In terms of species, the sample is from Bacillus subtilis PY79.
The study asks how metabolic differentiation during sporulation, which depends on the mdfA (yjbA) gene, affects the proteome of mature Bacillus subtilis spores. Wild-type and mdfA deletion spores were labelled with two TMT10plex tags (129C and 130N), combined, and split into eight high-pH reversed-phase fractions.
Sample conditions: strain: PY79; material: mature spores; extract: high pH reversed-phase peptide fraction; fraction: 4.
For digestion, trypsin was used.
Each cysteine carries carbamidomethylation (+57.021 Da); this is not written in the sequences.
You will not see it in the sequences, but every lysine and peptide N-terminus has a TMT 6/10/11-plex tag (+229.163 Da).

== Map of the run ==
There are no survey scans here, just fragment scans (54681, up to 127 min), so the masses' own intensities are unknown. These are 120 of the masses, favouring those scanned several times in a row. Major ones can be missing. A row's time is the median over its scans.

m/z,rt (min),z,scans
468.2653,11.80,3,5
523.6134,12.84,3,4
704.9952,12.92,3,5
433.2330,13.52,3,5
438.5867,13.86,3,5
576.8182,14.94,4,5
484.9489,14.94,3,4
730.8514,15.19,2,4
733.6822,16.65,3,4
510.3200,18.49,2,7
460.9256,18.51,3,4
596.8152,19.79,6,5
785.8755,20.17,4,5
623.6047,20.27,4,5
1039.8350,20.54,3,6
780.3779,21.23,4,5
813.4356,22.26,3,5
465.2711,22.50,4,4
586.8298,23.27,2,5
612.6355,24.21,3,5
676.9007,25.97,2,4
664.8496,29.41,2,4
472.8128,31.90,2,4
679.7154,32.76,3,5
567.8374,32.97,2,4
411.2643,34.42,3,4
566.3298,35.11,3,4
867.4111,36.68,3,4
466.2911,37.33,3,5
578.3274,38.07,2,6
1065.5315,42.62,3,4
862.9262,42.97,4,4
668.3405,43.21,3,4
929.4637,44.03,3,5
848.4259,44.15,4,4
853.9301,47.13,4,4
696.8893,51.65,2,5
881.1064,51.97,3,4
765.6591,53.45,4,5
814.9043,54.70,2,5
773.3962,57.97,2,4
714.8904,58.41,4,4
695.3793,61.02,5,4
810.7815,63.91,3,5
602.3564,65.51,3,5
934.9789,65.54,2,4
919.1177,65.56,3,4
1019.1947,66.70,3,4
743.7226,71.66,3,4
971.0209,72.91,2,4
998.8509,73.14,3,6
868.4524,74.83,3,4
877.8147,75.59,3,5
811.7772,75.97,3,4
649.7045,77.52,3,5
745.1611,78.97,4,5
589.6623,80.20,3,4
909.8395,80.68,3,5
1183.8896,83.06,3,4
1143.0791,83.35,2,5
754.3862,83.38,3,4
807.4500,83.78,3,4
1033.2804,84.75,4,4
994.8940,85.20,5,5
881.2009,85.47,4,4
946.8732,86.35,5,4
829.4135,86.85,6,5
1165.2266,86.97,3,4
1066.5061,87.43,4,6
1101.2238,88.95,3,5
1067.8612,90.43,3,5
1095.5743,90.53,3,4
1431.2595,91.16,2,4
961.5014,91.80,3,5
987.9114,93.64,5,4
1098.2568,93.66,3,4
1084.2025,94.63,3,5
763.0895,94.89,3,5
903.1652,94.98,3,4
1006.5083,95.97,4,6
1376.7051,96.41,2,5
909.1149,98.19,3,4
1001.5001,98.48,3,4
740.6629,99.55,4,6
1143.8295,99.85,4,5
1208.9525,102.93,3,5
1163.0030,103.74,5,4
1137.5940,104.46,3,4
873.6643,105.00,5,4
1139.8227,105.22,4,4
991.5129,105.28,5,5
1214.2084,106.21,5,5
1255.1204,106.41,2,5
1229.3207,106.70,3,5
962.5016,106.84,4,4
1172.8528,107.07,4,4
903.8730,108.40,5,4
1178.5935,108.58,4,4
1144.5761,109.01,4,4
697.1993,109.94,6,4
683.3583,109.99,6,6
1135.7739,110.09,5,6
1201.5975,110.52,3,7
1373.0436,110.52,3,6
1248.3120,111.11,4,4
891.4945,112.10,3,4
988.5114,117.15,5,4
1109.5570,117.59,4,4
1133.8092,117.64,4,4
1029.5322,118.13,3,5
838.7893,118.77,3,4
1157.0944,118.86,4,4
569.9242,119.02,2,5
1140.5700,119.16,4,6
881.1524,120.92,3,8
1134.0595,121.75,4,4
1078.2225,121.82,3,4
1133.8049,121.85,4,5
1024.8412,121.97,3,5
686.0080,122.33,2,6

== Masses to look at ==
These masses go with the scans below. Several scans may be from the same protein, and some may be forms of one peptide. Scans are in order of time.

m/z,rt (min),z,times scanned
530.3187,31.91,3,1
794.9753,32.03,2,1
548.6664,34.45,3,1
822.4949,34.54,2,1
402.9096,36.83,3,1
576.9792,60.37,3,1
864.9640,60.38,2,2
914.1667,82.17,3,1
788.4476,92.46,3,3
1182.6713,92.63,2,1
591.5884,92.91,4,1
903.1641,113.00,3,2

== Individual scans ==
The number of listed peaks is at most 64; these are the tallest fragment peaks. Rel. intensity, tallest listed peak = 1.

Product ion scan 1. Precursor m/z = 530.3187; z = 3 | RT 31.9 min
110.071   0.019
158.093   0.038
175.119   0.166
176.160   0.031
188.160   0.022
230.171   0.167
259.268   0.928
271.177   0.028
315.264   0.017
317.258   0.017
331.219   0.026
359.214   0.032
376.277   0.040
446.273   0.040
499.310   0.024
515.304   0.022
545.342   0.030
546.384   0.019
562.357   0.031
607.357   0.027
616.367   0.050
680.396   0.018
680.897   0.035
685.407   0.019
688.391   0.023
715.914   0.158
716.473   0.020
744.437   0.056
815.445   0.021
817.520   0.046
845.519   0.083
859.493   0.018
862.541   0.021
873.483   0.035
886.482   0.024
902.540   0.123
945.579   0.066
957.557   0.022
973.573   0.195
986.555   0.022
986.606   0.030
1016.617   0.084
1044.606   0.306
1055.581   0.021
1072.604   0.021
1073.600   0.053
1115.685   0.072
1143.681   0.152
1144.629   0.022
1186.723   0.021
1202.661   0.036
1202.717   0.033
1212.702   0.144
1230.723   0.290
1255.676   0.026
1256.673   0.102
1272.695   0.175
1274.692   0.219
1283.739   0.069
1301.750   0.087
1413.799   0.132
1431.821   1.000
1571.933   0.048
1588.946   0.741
Fragment annotation: 175.119 -> y1+ +R, 446.273 -> y4+ +SAL, 545.342 -> y5+ +V, 744.437 -> y7+ +QA, 873.483 -> y8+ +E, 359.214 -> b1+ +E, 716.473 -> b2+ +K, 845.519 -> b3+ +E, 973.573 -> b4+ +Q, 1044.606 -> b5+ +A, 1143.681 -> b6+ +V, 1230.723 -> b7+ +S, 1301.750 -> b8+ +A, 158.093 -> y1-NH3+, 271.177 -> y2-NH3+, 1212.702 -> b7-H2O+, 1283.739 -> b8-H2O+, 331.219 -> a1+, 817.520 -> a3+, 945.579 -> a4+, 1016.617 -> a5+, 1115.685 -> a6+, 1202.717 -> a7+, 1588.946 -> parent+, 230.171 -> tag ion
Candidate: EKEQAVSALR
Estimated confidence: 0.99
Protein: ATP synthase subunit b (atpF, P37814)

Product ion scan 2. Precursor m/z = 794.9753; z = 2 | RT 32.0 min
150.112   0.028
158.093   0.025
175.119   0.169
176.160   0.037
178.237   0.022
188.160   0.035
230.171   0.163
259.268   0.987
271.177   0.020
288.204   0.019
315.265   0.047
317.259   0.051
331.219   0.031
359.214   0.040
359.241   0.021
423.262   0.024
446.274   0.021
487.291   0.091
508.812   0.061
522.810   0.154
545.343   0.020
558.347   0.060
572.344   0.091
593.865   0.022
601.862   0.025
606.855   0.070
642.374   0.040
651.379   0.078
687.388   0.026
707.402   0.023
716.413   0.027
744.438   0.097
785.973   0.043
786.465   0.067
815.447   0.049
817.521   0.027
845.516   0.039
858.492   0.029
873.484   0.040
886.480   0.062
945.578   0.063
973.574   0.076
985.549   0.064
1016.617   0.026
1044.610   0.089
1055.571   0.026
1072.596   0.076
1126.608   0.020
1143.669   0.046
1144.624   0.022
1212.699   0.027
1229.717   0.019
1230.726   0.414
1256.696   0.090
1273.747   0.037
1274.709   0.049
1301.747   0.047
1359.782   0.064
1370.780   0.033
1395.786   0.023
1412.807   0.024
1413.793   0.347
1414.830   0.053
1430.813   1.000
The same neutral mass as scan 1, in a different charge state and at about the same time. Shared peaks include that scan's b4+, b5+, b8+, y1+, y4+, y5+, y7+ and y8+.
Fragment annotation: 175.119 -> y1+ +R, 288.204 -> y2+ +L, 359.241 -> y3+ +A, 446.274 -> y4+ +S, 545.343 -> y5+ +V, 744.438 -> y7+ +QA, 873.484 -> y8+ +E, 359.214 -> b1+ +E, 845.516 -> b3+ +KE, 973.574 -> b4+ +Q, 1044.610 -> b5+ +A, 522.810 -> b5++, 572.344 -> b6++ +V, 1301.747 -> b8+ +SA, 651.379 -> b8++, 1414.830 -> b9+ +L, 158.093 -> y1-NH3+, 271.177 -> y2-NH3+, 1212.699 -> b7-H2O+, 606.855 -> b7-H2O++, 642.374 -> b8-H2O++, 331.219 -> a1+, 817.521 -> a3+, 945.578 -> a4+, 1016.617 -> a5+, 1273.747 -> a8+, 785.973 -> parent-H2O++, 786.465 -> parent-NH3++, 230.171 -> tag ion
Candidate: EKEQAVSALR
Estimated confidence: 0.99
Protein: ATP synthase subunit b (atpF, P37814)

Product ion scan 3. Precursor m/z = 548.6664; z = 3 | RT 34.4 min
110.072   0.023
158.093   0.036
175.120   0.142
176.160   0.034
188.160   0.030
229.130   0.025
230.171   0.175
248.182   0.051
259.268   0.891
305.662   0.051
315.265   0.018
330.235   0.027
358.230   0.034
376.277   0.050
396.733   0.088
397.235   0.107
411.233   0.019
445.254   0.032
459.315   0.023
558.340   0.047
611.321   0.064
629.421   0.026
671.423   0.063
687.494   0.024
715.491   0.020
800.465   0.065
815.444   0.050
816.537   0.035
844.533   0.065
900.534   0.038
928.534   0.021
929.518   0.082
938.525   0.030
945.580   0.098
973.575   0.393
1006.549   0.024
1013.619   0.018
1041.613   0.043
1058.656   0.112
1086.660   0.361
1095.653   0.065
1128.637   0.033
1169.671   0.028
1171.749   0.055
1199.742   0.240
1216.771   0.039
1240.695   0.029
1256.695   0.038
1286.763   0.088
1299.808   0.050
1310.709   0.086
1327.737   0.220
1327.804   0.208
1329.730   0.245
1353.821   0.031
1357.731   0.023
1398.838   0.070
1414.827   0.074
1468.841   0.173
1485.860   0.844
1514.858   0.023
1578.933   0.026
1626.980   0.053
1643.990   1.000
Fragment annotation: 175.120 -> y1+ +R, 445.254 -> y4+ +QAA, 558.340 -> y5+ +I, 671.423 -> y6+ +I, 800.465 -> y7+ +E, 1286.763 -> y9+ +KE, 358.230 -> b1+ +Q, 715.491 -> b2+ +K, 844.533 -> b3+ +E, 973.575 -> b4+ +E, 1086.660 -> b5+ +I, 1199.742 -> b6+ +I, 1327.804 -> b7+ +Q, 1398.838 -> b8+ +A, 158.093 -> y1-NH3+, 229.130 -> y2-NH3+, 330.235 -> a1+, 687.494 -> a2+, 816.537 -> a3+, 945.580 -> a4+, 1171.749 -> a6+, 1299.808 -> a7+, 1643.990 -> parent+, 230.171 -> tag ion
Candidate: QKEEIIQAAR
Estimated confidence: 0.99
Protein: ATP synthase subunit b (atpF, P37814)

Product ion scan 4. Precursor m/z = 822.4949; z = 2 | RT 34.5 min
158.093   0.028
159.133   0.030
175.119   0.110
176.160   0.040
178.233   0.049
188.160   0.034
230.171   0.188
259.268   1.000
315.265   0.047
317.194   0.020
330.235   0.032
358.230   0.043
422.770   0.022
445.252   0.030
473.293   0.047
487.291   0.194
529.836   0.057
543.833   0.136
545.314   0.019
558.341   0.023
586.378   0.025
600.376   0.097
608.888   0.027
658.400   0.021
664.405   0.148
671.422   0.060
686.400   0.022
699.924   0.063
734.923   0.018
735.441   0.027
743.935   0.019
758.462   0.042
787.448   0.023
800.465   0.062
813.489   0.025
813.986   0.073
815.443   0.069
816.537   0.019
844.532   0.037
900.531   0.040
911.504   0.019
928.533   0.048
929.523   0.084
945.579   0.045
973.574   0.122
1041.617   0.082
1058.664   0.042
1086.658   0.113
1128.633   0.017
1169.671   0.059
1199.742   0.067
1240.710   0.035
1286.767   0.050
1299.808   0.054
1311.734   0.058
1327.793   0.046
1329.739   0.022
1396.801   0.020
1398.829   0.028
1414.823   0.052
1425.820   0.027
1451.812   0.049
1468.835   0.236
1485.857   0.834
The same neutral mass as scan 3, at another charge and at about the same time. Recurring here: scan 3's b7+, b8+, y1+, y4+, y5+, y6+, y7+ and y9+.
Fragment annotation: 175.119 -> y1+ +R, 317.194 -> y3+ +AA, 445.252 -> y4+ +Q, 558.341 -> y5+ +I, 671.422 -> y6+ +I, 800.465 -> y7+ +E, 1286.767 -> y9+ +KE, 358.230 -> b1+ +Q, 844.532 -> b3+ +KE, 973.574 -> b4+ +E, 1086.658 -> b5+ +I, 543.833 -> b5++, 1199.742 -> b6+ +I, 600.376 -> b6++, 1327.793 -> b7+ +Q, 664.405 -> b7++, 1398.829 -> b8+ +A, 699.924 -> b8++, 735.441 -> b9++ +A, 158.093 -> y1-NH3+, 911.504 -> y8-H2O+, 330.235 -> a1+, 816.537 -> a3+, 945.579 -> a4+, 1058.664 -> a5+, 1299.808 -> a7+, 813.489 -> parent-H2O++, 813.986 -> parent-NH3++, 230.171 -> tag ion
Candidate: QKEEIIQAAR
Estimated confidence: 0.99
Protein: ATP synthase subunit b (atpF, P37814)

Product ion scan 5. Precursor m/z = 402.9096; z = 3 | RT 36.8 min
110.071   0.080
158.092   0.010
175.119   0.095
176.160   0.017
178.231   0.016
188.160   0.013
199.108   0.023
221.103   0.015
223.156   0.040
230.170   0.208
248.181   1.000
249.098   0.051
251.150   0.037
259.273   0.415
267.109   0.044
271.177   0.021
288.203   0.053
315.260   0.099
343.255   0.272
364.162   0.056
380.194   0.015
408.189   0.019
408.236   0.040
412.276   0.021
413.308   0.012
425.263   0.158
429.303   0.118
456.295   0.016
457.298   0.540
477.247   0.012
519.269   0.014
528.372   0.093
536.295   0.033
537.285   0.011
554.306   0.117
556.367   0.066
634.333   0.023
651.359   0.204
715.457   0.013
Fragment annotation: 175.119 -> y1+ +R, 288.203 -> y2+ +I, 425.263 -> y3+ +H, 554.306 -> y4+ +E, 651.359 -> y5+ +P, 343.255 -> b1+ +L, 457.298 -> b2+ +N, 556.367 -> b3+ +V, 158.092 -> y1-NH3+, 271.177 -> y2-NH3+, 408.236 -> y3-NH3+, 536.295 -> y4-H2O+, 634.333 -> y5-NH3+, 315.260 -> a1+, 429.303 -> a2+, 528.372 -> a3+, 223.156 -> int. HI-CO, 249.098 -> int. EH-H2O, 251.150 -> int. HI, 267.109 -> int. EH, 364.162 -> int. PEH, 380.194 -> int. EHI, 477.247 -> int. PEHI, 110.071 -> H immonium, 230.170 -> tag ion
Candidate: LNVPEHIR
Estimated confidence: 0.99
Protein: Redox-sensing transcriptional repressor Rex (rex, O05521)

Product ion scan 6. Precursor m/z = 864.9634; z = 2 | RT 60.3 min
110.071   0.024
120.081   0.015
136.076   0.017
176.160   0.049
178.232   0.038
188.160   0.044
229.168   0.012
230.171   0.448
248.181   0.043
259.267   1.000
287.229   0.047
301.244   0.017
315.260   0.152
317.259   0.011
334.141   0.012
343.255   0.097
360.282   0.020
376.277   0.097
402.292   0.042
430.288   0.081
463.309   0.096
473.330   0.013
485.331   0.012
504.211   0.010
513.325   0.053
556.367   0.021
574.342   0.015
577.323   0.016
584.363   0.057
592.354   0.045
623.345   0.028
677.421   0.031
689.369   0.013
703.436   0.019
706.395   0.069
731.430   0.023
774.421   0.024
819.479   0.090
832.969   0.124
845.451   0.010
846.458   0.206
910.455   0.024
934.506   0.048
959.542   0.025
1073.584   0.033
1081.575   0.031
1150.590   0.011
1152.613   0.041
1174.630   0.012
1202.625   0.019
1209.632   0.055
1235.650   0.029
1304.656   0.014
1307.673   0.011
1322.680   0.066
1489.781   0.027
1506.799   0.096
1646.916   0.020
Fragment annotation: 376.277 -> y1+ +K, 463.309 -> y2+ +S, 592.354 -> y3+ +E, 706.395 -> y4+ +N, 819.479 -> y5+ +I, 934.506 -> y6+ +D, 1081.575 -> y7+ +F, 1152.613 -> y8+ +A, 343.255 -> b1+ +I, 430.288 -> b2+ +S, 577.323 -> b3+ +M[+15.9949], 910.455 -> b6+ +AFD, 574.342 -> y3-H2O+, 689.369 -> y4-NH3+, 1235.650 -> y9-CH4SO+, 1322.680 -> y10-CH4SO+, 513.325 -> b3-CH4SO+, 584.363 -> b4-CH4SO+, 731.430 -> b5-CH4SO+, 846.458 -> b6-CH4SO+, 959.542 -> b7-CH4SO+, 1073.584 -> b8-CH4SO+, 1202.625 -> b9-CH4SO+, 315.260 -> a1+, 402.292 -> a2+, 832.969 -> parent-CH4SO++, 334.141 -> int. AFD, 120.081 -> F immonium, 230.171 -> tag ion
Candidate: ISM[+15.9949]AFDINESK
Estimated confidence: 0.99
Protein: Redox-sensing transcriptional repressor Rex (rex, O05521)

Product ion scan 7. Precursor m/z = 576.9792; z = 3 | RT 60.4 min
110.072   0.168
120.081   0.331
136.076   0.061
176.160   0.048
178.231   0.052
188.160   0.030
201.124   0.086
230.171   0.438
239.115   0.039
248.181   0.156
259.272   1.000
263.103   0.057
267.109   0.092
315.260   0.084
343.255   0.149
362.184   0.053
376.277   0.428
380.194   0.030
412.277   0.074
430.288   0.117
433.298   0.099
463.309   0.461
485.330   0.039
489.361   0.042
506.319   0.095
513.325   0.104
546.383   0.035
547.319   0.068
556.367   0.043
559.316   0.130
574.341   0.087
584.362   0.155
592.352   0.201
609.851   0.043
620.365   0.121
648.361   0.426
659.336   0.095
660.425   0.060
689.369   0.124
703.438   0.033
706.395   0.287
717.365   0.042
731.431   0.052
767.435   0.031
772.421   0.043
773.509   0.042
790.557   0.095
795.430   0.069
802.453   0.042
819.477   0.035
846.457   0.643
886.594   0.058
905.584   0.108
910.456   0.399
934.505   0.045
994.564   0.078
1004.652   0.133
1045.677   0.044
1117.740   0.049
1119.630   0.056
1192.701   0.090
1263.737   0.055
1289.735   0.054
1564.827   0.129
Same neutral mass as scan 6, at another charge and at about the same time. The peaks in common include scan 6's b2+, b6+, y1+, y2+, y3+, y4+, y5+ and y6+.
Fragment annotation: 376.277 -> y1+ +K, 463.309 -> y2+ +S, 592.352 -> y3+ +E, 706.395 -> y4+ +N, 819.477 -> y5+ +I, 934.505 -> y6+ +D, 343.255 -> b1+ +I, 430.288 -> b2+ +S, 648.361 -> b4+ +M[+15.9949]A, 795.430 -> b5+ +F, 910.456 -> b6+ +D, 574.341 -> y3-H2O+, 689.369 -> y4-NH3+, 802.453 -> y5-NH3+, 412.277 -> b2-H2O+, 513.325 -> b3-CH4SO+, 559.316 -> b3-H2O+, 584.362 -> b4-CH4SO+, 731.431 -> b5-CH4SO+, 846.457 -> b6-CH4SO+, 315.260 -> a1+, 620.365 -> a4+, 767.435 -> a5+, 263.103 -> int. FD, 120.081 -> F immonium, 230.171 -> tag ion
Candidate: ISM[+15.9949]AFDINESK
Estimated confidence: 0.99
Protein: Redox-sensing transcriptional repressor Rex (rex, O05521)

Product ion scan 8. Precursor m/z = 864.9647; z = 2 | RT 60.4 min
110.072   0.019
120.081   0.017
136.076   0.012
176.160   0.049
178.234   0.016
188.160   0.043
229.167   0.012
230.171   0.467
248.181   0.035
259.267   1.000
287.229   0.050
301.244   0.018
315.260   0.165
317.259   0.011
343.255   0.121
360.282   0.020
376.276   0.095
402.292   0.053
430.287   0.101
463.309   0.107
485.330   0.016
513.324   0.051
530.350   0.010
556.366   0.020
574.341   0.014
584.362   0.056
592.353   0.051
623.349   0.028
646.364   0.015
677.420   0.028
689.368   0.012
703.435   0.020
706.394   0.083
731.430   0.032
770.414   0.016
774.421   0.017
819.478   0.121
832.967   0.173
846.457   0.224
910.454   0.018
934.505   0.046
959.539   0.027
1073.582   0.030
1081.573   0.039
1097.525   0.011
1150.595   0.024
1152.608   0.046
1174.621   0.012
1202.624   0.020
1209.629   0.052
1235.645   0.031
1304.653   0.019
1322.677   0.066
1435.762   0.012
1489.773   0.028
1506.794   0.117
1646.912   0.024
Same neutral mass as scan 7, in a different charge state and at about the same time. Shared peaks include scan 7's b2+, b6+, y1+, y2+, y3+, y4+, y5+ and y6+.
Fragment annotation: 376.276 -> y1+ +K, 463.309 -> y2+ +S, 592.353 -> y3+ +E, 706.394 -> y4+ +N, 819.478 -> y5+ +I, 934.505 -> y6+ +D, 1081.573 -> y7+ +F, 1152.608 -> y8+ +A, 343.255 -> b1+ +I, 430.287 -> b2+ +S, 910.454 -> b6+, 574.341 -> y3-H2O+, 689.368 -> y4-NH3+, 1235.645 -> y9-CH4SO+, 1322.677 -> y10-CH4SO+, 513.324 -> b3-CH4SO+, 584.362 -> b4-CH4SO+, 731.430 -> b5-CH4SO+, 846.457 -> b6-CH4SO+, 959.539 -> b7-CH4SO+, 1073.582 -> b8-CH4SO+, 1202.624 -> b9-CH4SO+, 315.260 -> a1+, 402.292 -> a2+, 832.967 -> parent-CH4SO++, 120.081 -> F immonium, 230.171 -> tag ion
Candidate: ISM[+15.9949]AFDINESK
Estimated confidence: 0.99
Protein: Redox-sensing transcriptional repressor Rex (rex, O05521)

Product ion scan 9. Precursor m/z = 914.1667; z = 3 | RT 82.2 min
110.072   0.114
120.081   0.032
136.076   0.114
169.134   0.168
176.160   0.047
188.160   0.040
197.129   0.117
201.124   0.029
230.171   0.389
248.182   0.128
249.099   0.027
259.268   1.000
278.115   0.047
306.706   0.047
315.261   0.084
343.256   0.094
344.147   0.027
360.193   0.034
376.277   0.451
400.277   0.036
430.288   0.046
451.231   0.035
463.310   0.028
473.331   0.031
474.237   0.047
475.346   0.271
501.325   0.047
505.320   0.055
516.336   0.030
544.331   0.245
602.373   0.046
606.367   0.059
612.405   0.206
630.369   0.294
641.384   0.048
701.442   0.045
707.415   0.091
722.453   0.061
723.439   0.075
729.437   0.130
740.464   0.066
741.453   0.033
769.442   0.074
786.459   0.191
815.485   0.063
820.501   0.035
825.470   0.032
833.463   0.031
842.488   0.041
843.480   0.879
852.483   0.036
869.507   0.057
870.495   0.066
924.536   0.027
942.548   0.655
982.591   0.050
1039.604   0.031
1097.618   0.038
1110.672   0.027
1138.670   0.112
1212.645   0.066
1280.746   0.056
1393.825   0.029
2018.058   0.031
Fragment annotation: 376.277 -> y1+ +K, 475.346 -> y2+ +V, 612.405 -> y3+ +H, 306.706 -> y3++, 740.464 -> y4+ +Q, 869.507 -> y5+ +E, 982.591 -> y6+ +L, 1097.618 -> y7+ +D, 1212.645 -> y8+ +D, 343.256 -> b1+ +I, 400.277 -> b2+ +G, 501.325 -> b3+ +T, 630.369 -> b4+ +E, 729.437 -> b5+ +V, 786.459 -> b6+ +G, 843.480 -> b7+ +G, 942.548 -> b8+ +V, 1039.604 -> b9+ +P, 1138.670 -> b10+ +V, 722.453 -> y4-H2O+, 723.439 -> y4-NH3+, 852.483 -> y5-NH3+, 825.470 -> b7-H2O+, 924.536 -> b8-H2O+, 315.261 -> a1+, 473.331 -> a3+, 602.373 -> a4+, 701.442 -> a5+, 815.485 -> a7+, 1110.672 -> a10+, 169.134 -> int. VP-CO, 197.129 -> int. VP, 278.115 -> int. YN, 344.147 -> int. LDD, 360.193 -> int. PVY, 474.237 -> int. PVYN, 110.072 -> H immonium, 136.076 -> Y immonium, 230.171 -> tag ion
Candidate: IGTEVGGVPVYNLDDLEQHVK
Estimated confidence: 0.99
Protein: Redox-sensing transcriptional repressor Rex (rex, O05521)

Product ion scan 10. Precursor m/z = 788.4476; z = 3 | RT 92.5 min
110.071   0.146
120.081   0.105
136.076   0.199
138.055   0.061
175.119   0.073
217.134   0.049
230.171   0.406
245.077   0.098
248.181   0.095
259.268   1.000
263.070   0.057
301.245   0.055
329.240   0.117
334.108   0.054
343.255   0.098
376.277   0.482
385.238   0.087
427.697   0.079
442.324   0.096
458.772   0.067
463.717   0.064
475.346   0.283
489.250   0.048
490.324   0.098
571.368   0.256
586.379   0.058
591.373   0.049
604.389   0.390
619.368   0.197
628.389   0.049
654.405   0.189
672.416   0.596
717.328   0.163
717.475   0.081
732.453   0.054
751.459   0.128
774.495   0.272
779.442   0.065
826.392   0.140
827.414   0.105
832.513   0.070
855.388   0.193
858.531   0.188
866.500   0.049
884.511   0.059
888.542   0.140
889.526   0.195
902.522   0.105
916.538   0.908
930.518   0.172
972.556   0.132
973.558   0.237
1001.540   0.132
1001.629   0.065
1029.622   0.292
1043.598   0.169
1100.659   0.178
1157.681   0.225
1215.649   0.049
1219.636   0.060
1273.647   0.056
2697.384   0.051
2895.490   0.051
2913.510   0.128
Fragment annotation: 376.277 -> y1+ +K, 475.346 -> y2+ +V, 604.389 -> y3+ +E, 717.475 -> y4+ +I, 774.495 -> y5+ +G, 889.526 -> y6+ +D, 329.240 -> b1+ +V, 442.324 -> b2+ +I, 571.368 -> b3+ +E, 672.416 -> b4+ +T, 916.538 -> b6+ +PF, 1029.622 -> b7+ +I, 1100.659 -> b8+ +A, 1157.681 -> b9+ +G, 586.379 -> y3-H2O+, 972.556 -> y7-CH4SO+, 1043.598 -> y8-CH4SO+, 654.405 -> b4-H2O+, 751.459 -> b5-H2O+, 301.245 -> a1+, 888.542 -> a6+, 1001.629 -> a7+, 263.070 -> int. M[+15.9949]D, 334.108 -> int. AM[+15.9949]D, 120.081 -> F immonium, 230.171 -> tag ion
Candidate: VIETPFIAGVAM[+15.9949]DGIEVK
Estimated confidence: 0.99
Protein: Flotillin-like protein FloA (floA, P54466)

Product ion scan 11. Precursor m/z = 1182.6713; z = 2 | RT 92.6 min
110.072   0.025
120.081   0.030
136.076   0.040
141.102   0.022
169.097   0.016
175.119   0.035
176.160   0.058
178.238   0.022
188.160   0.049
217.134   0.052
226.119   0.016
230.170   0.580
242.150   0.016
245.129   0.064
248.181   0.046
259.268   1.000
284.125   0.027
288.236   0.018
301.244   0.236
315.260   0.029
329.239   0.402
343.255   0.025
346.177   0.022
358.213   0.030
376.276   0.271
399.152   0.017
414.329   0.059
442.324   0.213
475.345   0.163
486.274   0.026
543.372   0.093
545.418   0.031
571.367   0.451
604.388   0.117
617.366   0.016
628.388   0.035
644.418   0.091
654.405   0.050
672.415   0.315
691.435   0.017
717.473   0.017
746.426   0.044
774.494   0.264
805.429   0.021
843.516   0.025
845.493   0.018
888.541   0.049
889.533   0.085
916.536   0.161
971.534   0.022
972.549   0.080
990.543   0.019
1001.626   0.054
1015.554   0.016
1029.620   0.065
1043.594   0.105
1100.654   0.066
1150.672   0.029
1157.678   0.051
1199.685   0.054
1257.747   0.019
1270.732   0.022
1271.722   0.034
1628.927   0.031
Fragment annotation: 376.276 -> y1+ +K, 475.345 -> y2+ +V, 604.388 -> y3+ +E, 717.473 -> y4+ +I, 774.494 -> y5+ +G, 329.239 -> b1+ +V, 442.324 -> b2+ +I, 571.367 -> b3+ +E, 672.415 -> b4+ +T, 916.536 -> b6+ +PF, 1029.620 -> b7+ +I, 1100.654 -> b8+ +A, 1157.678 -> b9+ +G, 1043.594 -> y8-CH4SO+, 1199.685 -> y10-CH4SO+, 654.405 -> b4-H2O+, 301.244 -> a1+, 414.329 -> a2+, 543.372 -> a3+, 644.418 -> a4+, 888.541 -> a6+, 1001.626 -> a7+, 217.134 -> int. PF-CO, 242.150 -> int. IAG, 245.129 -> int. PF, 346.177 -> int. TPF, 358.213 -> int. PFI, 486.274 -> int. PFIAG, 120.081 -> F immonium, 230.170 -> tag ion
Candidate: VIETPFIAGVAM[+15.9949]DGIEVK at M+1
Estimated confidence: 0.99
Protein: Flotillin-like protein FloA (floA, P54466)

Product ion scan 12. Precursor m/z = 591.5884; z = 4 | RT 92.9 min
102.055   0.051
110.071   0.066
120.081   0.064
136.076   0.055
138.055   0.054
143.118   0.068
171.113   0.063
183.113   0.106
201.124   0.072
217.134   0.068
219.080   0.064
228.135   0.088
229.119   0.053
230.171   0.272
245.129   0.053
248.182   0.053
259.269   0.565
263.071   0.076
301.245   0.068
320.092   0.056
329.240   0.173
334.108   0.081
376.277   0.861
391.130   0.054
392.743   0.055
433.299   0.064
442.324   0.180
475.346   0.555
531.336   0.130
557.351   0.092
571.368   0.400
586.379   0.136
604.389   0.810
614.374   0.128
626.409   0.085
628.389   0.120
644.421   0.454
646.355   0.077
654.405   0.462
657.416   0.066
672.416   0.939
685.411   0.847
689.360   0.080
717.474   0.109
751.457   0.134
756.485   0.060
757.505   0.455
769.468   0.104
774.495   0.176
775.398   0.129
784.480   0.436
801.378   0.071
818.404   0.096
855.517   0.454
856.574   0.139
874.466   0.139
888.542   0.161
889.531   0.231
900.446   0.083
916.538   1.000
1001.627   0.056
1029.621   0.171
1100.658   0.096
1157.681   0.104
The same neutral mass as scan 10, in a different charge state and at about the same time. Shared peaks include that scan's b8+, b9+, y1+, y2+, y3+, y4+, y5+ and y6+.
Fragment annotation: 376.277 -> y1+ +K, 475.346 -> y2+ +V, 604.389 -> y3+ +E, 717.474 -> y4+ +I, 774.495 -> y5+ +G, 889.531 -> y6+ +D, 329.240 -> b1+ +V, 442.324 -> b2+ +I, 571.368 -> b3+ +E, 672.416 -> b4+ +T, 769.468 -> b5+ +P, 916.538 -> b6+ +F, 1029.621 -> b7+ +I, 1100.658 -> b8+ +A, 1157.681 -> b9+ +G, 586.379 -> y3-H2O+, 756.485 -> y5-H2O+, 654.405 -> b4-H2O+, 751.457 -> b5-H2O+, 301.245 -> a1+, 644.421 -> a4+, 888.542 -> a6+, 1001.627 -> a7+, 143.118 -> int. VA-CO, 171.113 -> int. VA, 201.124 -> int. EV-CO, 217.134 -> int. PF-CO, 219.080 -> int. AM[+15.9949], 228.135 -> int. AGV, 229.119 -> int. EV, 245.129 -> int. PF, 263.071 -> int. M[+15.9949]D, 320.092 -> int. M[+15.9949]DG, 334.108 -> int. AM[+15.9949]D, 391.130 -> int. AM[+15.9949]DG, 102.055 -> E immonium, 120.081 -> F immonium, 230.171 -> tag ion
Candidate: VIETPFIAGVAM[+15.9949]DGIEVK
Estimated confidence: 0.99
Protein: Flotillin-like protein FloA (floA, P54466)

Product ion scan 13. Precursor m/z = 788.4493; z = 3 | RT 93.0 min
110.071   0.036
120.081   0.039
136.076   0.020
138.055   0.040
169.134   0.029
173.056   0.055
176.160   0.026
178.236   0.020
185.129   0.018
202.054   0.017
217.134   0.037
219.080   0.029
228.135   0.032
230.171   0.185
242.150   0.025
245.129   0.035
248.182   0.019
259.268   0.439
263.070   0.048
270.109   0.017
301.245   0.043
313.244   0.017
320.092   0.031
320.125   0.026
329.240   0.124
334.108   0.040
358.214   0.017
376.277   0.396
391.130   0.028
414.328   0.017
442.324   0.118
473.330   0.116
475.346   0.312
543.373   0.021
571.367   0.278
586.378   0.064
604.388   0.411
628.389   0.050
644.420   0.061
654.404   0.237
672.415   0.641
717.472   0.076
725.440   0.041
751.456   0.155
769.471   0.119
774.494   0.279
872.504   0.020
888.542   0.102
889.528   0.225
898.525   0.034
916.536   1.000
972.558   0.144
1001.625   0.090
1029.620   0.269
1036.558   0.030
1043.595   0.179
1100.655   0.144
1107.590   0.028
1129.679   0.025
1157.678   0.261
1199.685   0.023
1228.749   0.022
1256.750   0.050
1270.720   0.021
Same neutral mass as scan 12, in a different charge state and at about the same time. The peaks in common include scan 12's b8+, b9+, y1+, y2+, y3+, y4+, y5+ and y6+.
Fragment annotation: 376.277 -> y1+ +K, 475.346 -> y2+ +V, 604.388 -> y3+ +E, 717.472 -> y4+ +I, 774.494 -> y5+ +G, 889.528 -> y6+ +D, 1036.558 -> y7+ +M[+15.9949], 1107.590 -> y8+ +A, 329.240 -> b1+ +V, 442.324 -> b2+ +I, 571.367 -> b3+ +E, 672.415 -> b4+ +T, 769.471 -> b5+ +P, 916.536 -> b6+ +F, 1029.620 -> b7+ +I, 1100.655 -> b8+ +A, 1157.678 -> b9+ +G, 1256.750 -> b10+ +V, 586.378 -> y3-H2O+, 972.558 -> y7-CH4SO+, 1043.595 -> y8-CH4SO+, 1199.685 -> y10-CH4SO+, 1270.720 -> y11-CH4SO+, 654.404 -> b4-H2O+, 751.456 -> b5-H2O+, 898.525 -> b6-H2O+, 301.245 -> a1+, 414.328 -> a2+, 543.373 -> a3+, 644.420 -> a4+, 888.542 -> a6+, 1001.625 -> a7+, 1129.679 -> a9+, 1228.749 -> a10+, 173.056 -> int. DG, 185.129 -> int. IA, 217.134 -> int. PF-CO, 219.080 -> int. AM[+15.9949], 228.135 -> int. AGV, 242.150 -> int. IAG, 245.129 -> int. PF, 263.070 -> int. M[+15.9949]D, 320.092 -> int. M[+15.9949]DG, 334.108 -> int. AM[+15.9949]D, 358.214 -> int. PFI, 391.130 -> int. AM[+15.9949]DG, 120.081 -> F immonium, 230.171 -> tag ion
Candidate: VIETPFIAGVAM[+15.9949]DGIEVK
Estimated confidence: 0.99
Protein: Flotillin-like protein FloA (floA, P54466)

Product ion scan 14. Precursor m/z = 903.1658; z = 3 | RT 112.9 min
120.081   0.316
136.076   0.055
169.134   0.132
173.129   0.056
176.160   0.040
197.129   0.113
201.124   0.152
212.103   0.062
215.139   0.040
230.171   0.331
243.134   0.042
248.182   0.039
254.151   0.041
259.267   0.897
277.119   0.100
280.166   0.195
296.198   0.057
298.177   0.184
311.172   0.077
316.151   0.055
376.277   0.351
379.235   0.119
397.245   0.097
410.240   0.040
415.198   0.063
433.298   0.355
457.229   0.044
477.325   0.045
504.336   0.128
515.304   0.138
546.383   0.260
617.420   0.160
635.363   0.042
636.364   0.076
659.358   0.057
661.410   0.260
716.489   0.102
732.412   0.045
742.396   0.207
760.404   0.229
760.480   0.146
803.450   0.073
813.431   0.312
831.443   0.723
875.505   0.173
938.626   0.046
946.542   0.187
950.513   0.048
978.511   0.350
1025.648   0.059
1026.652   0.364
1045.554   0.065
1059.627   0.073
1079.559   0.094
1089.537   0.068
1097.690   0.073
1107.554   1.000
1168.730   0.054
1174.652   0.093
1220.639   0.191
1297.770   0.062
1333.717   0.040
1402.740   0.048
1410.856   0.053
Fragment annotation: 376.277 -> y1+ +K, 433.298 -> y2+ +G, 546.383 -> y3+ +I, 661.410 -> y4+ +D, 760.480 -> y5+ +V, 875.505 -> y6+ +D, 946.542 -> y7+ +A, 1059.627 -> y8+ +I, 1174.652 -> y9+ +D, 515.304 -> b3+ +GLD, 659.358 -> b5+ +SG, 760.404 -> b6+ +T, 831.443 -> b7+ +A, 978.511 -> b8+ +F, 1107.554 -> b9+ +E, 1220.639 -> b10+ +I, 1333.717 -> b11+ +L, 635.363 -> y10-H2O++, 742.396 -> b6-H2O+, 813.431 -> b7-H2O+, 1089.537 -> b9-H2O+, 1402.740 -> b12-H2O+, 732.412 -> a6+, 803.450 -> a7+, 950.513 -> a8+, 1079.559 -> a9+, 173.129 -> int. LS-CO, 201.124 -> int. LS, 215.139 -> int. EI-CO, 243.134 -> int. EI, 277.119 -> int. FE, 316.151 -> int. LDS, 120.081 -> F immonium, 230.171 -> tag ion
Candidate: GLDSGTAFEILSIDIADVDIGK
Estimated confidence: 0.99
Protein: Flotillin-like protein FloA (floA, P54466)

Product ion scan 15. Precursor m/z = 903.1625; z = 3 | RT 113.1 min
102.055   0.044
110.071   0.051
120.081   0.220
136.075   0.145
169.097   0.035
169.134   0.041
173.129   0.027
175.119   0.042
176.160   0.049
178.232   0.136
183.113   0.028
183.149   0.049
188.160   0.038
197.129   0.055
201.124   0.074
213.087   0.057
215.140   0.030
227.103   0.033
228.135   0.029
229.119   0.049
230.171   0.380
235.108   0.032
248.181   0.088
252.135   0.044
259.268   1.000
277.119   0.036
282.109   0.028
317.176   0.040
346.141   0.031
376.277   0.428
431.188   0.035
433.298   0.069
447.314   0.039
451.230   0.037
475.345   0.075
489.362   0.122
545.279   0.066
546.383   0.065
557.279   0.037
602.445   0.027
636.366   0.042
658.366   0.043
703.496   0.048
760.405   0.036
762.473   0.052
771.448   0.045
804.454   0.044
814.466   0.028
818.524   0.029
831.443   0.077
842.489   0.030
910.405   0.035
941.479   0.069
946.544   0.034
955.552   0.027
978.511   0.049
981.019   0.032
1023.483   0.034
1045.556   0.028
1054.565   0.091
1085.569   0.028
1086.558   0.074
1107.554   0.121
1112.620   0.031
Same precursor as scan 14 and at about the same time. Recurring here: that scan's b6+, b7+, b8+, b9+, y1+, y2+, y3+ and y7+.
Fragment annotation: 376.277 -> y1+ +K, 433.298 -> y2+ +G, 546.383 -> y3+ +I, 946.544 -> y7+, 760.405 -> b6+, 831.443 -> b7+ +A, 978.511 -> b8+ +F, 1107.554 -> b9+ +E, 102.055 -> E immonium, 120.081 -> F immonium, 230.171 -> tag ion
Candidate: GLDSGTAFEILSIDIADVDIGK
Estimated confidence: 0.90
Protein: Flotillin-like protein FloA (floA, P54466)

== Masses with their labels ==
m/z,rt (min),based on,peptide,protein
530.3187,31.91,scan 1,EKEQAVSALR,atpF
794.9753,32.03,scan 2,EKEQAVSALR,atpF
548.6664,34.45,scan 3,QKEEIIQAAR,atpF
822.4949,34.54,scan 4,QKEEIIQAAR,atpF
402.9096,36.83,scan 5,LNVPEHIR,rex
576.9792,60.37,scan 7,ISM[+15.9949]AFDINESK,rex
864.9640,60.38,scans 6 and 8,ISM[+15.9949]AFDINESK,rex
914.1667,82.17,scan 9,IGTEVGGVPVYNLDDLEQHVK,rex
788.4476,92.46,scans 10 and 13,VIETPFIAGVAM[+15.9949]DGIEVK,floA
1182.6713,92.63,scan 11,VIETPFIAGVAM[+15.9949]DGIEVK at M+1,floA
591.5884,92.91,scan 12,VIETPFIAGVAM[+15.9949]DGIEVK,floA
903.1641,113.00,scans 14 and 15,GLDSGTAFEILSIDIADVDIGK,floA

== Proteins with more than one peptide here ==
- Scans 1, 2, 3 and 4: 2 peptides of ATP synthase subunit b (atpF, P37814). These scans cover residues 96-105 and 122-131 of its 170 residues.
- Scans 5, 6, 7, 8 and 9: 3 peptides of Redox-sensing transcriptional repressor Rex (rex, O05521). These scans cover residues 113-144 and 181-188 of its 215 residues.
- Scans 10, 11, 12, 13, 14 and 15: 2 peptides of Flotillin-like protein FloA (floA, P54466). These scans cover residues 132-149 and 208-229 of its 331 residues.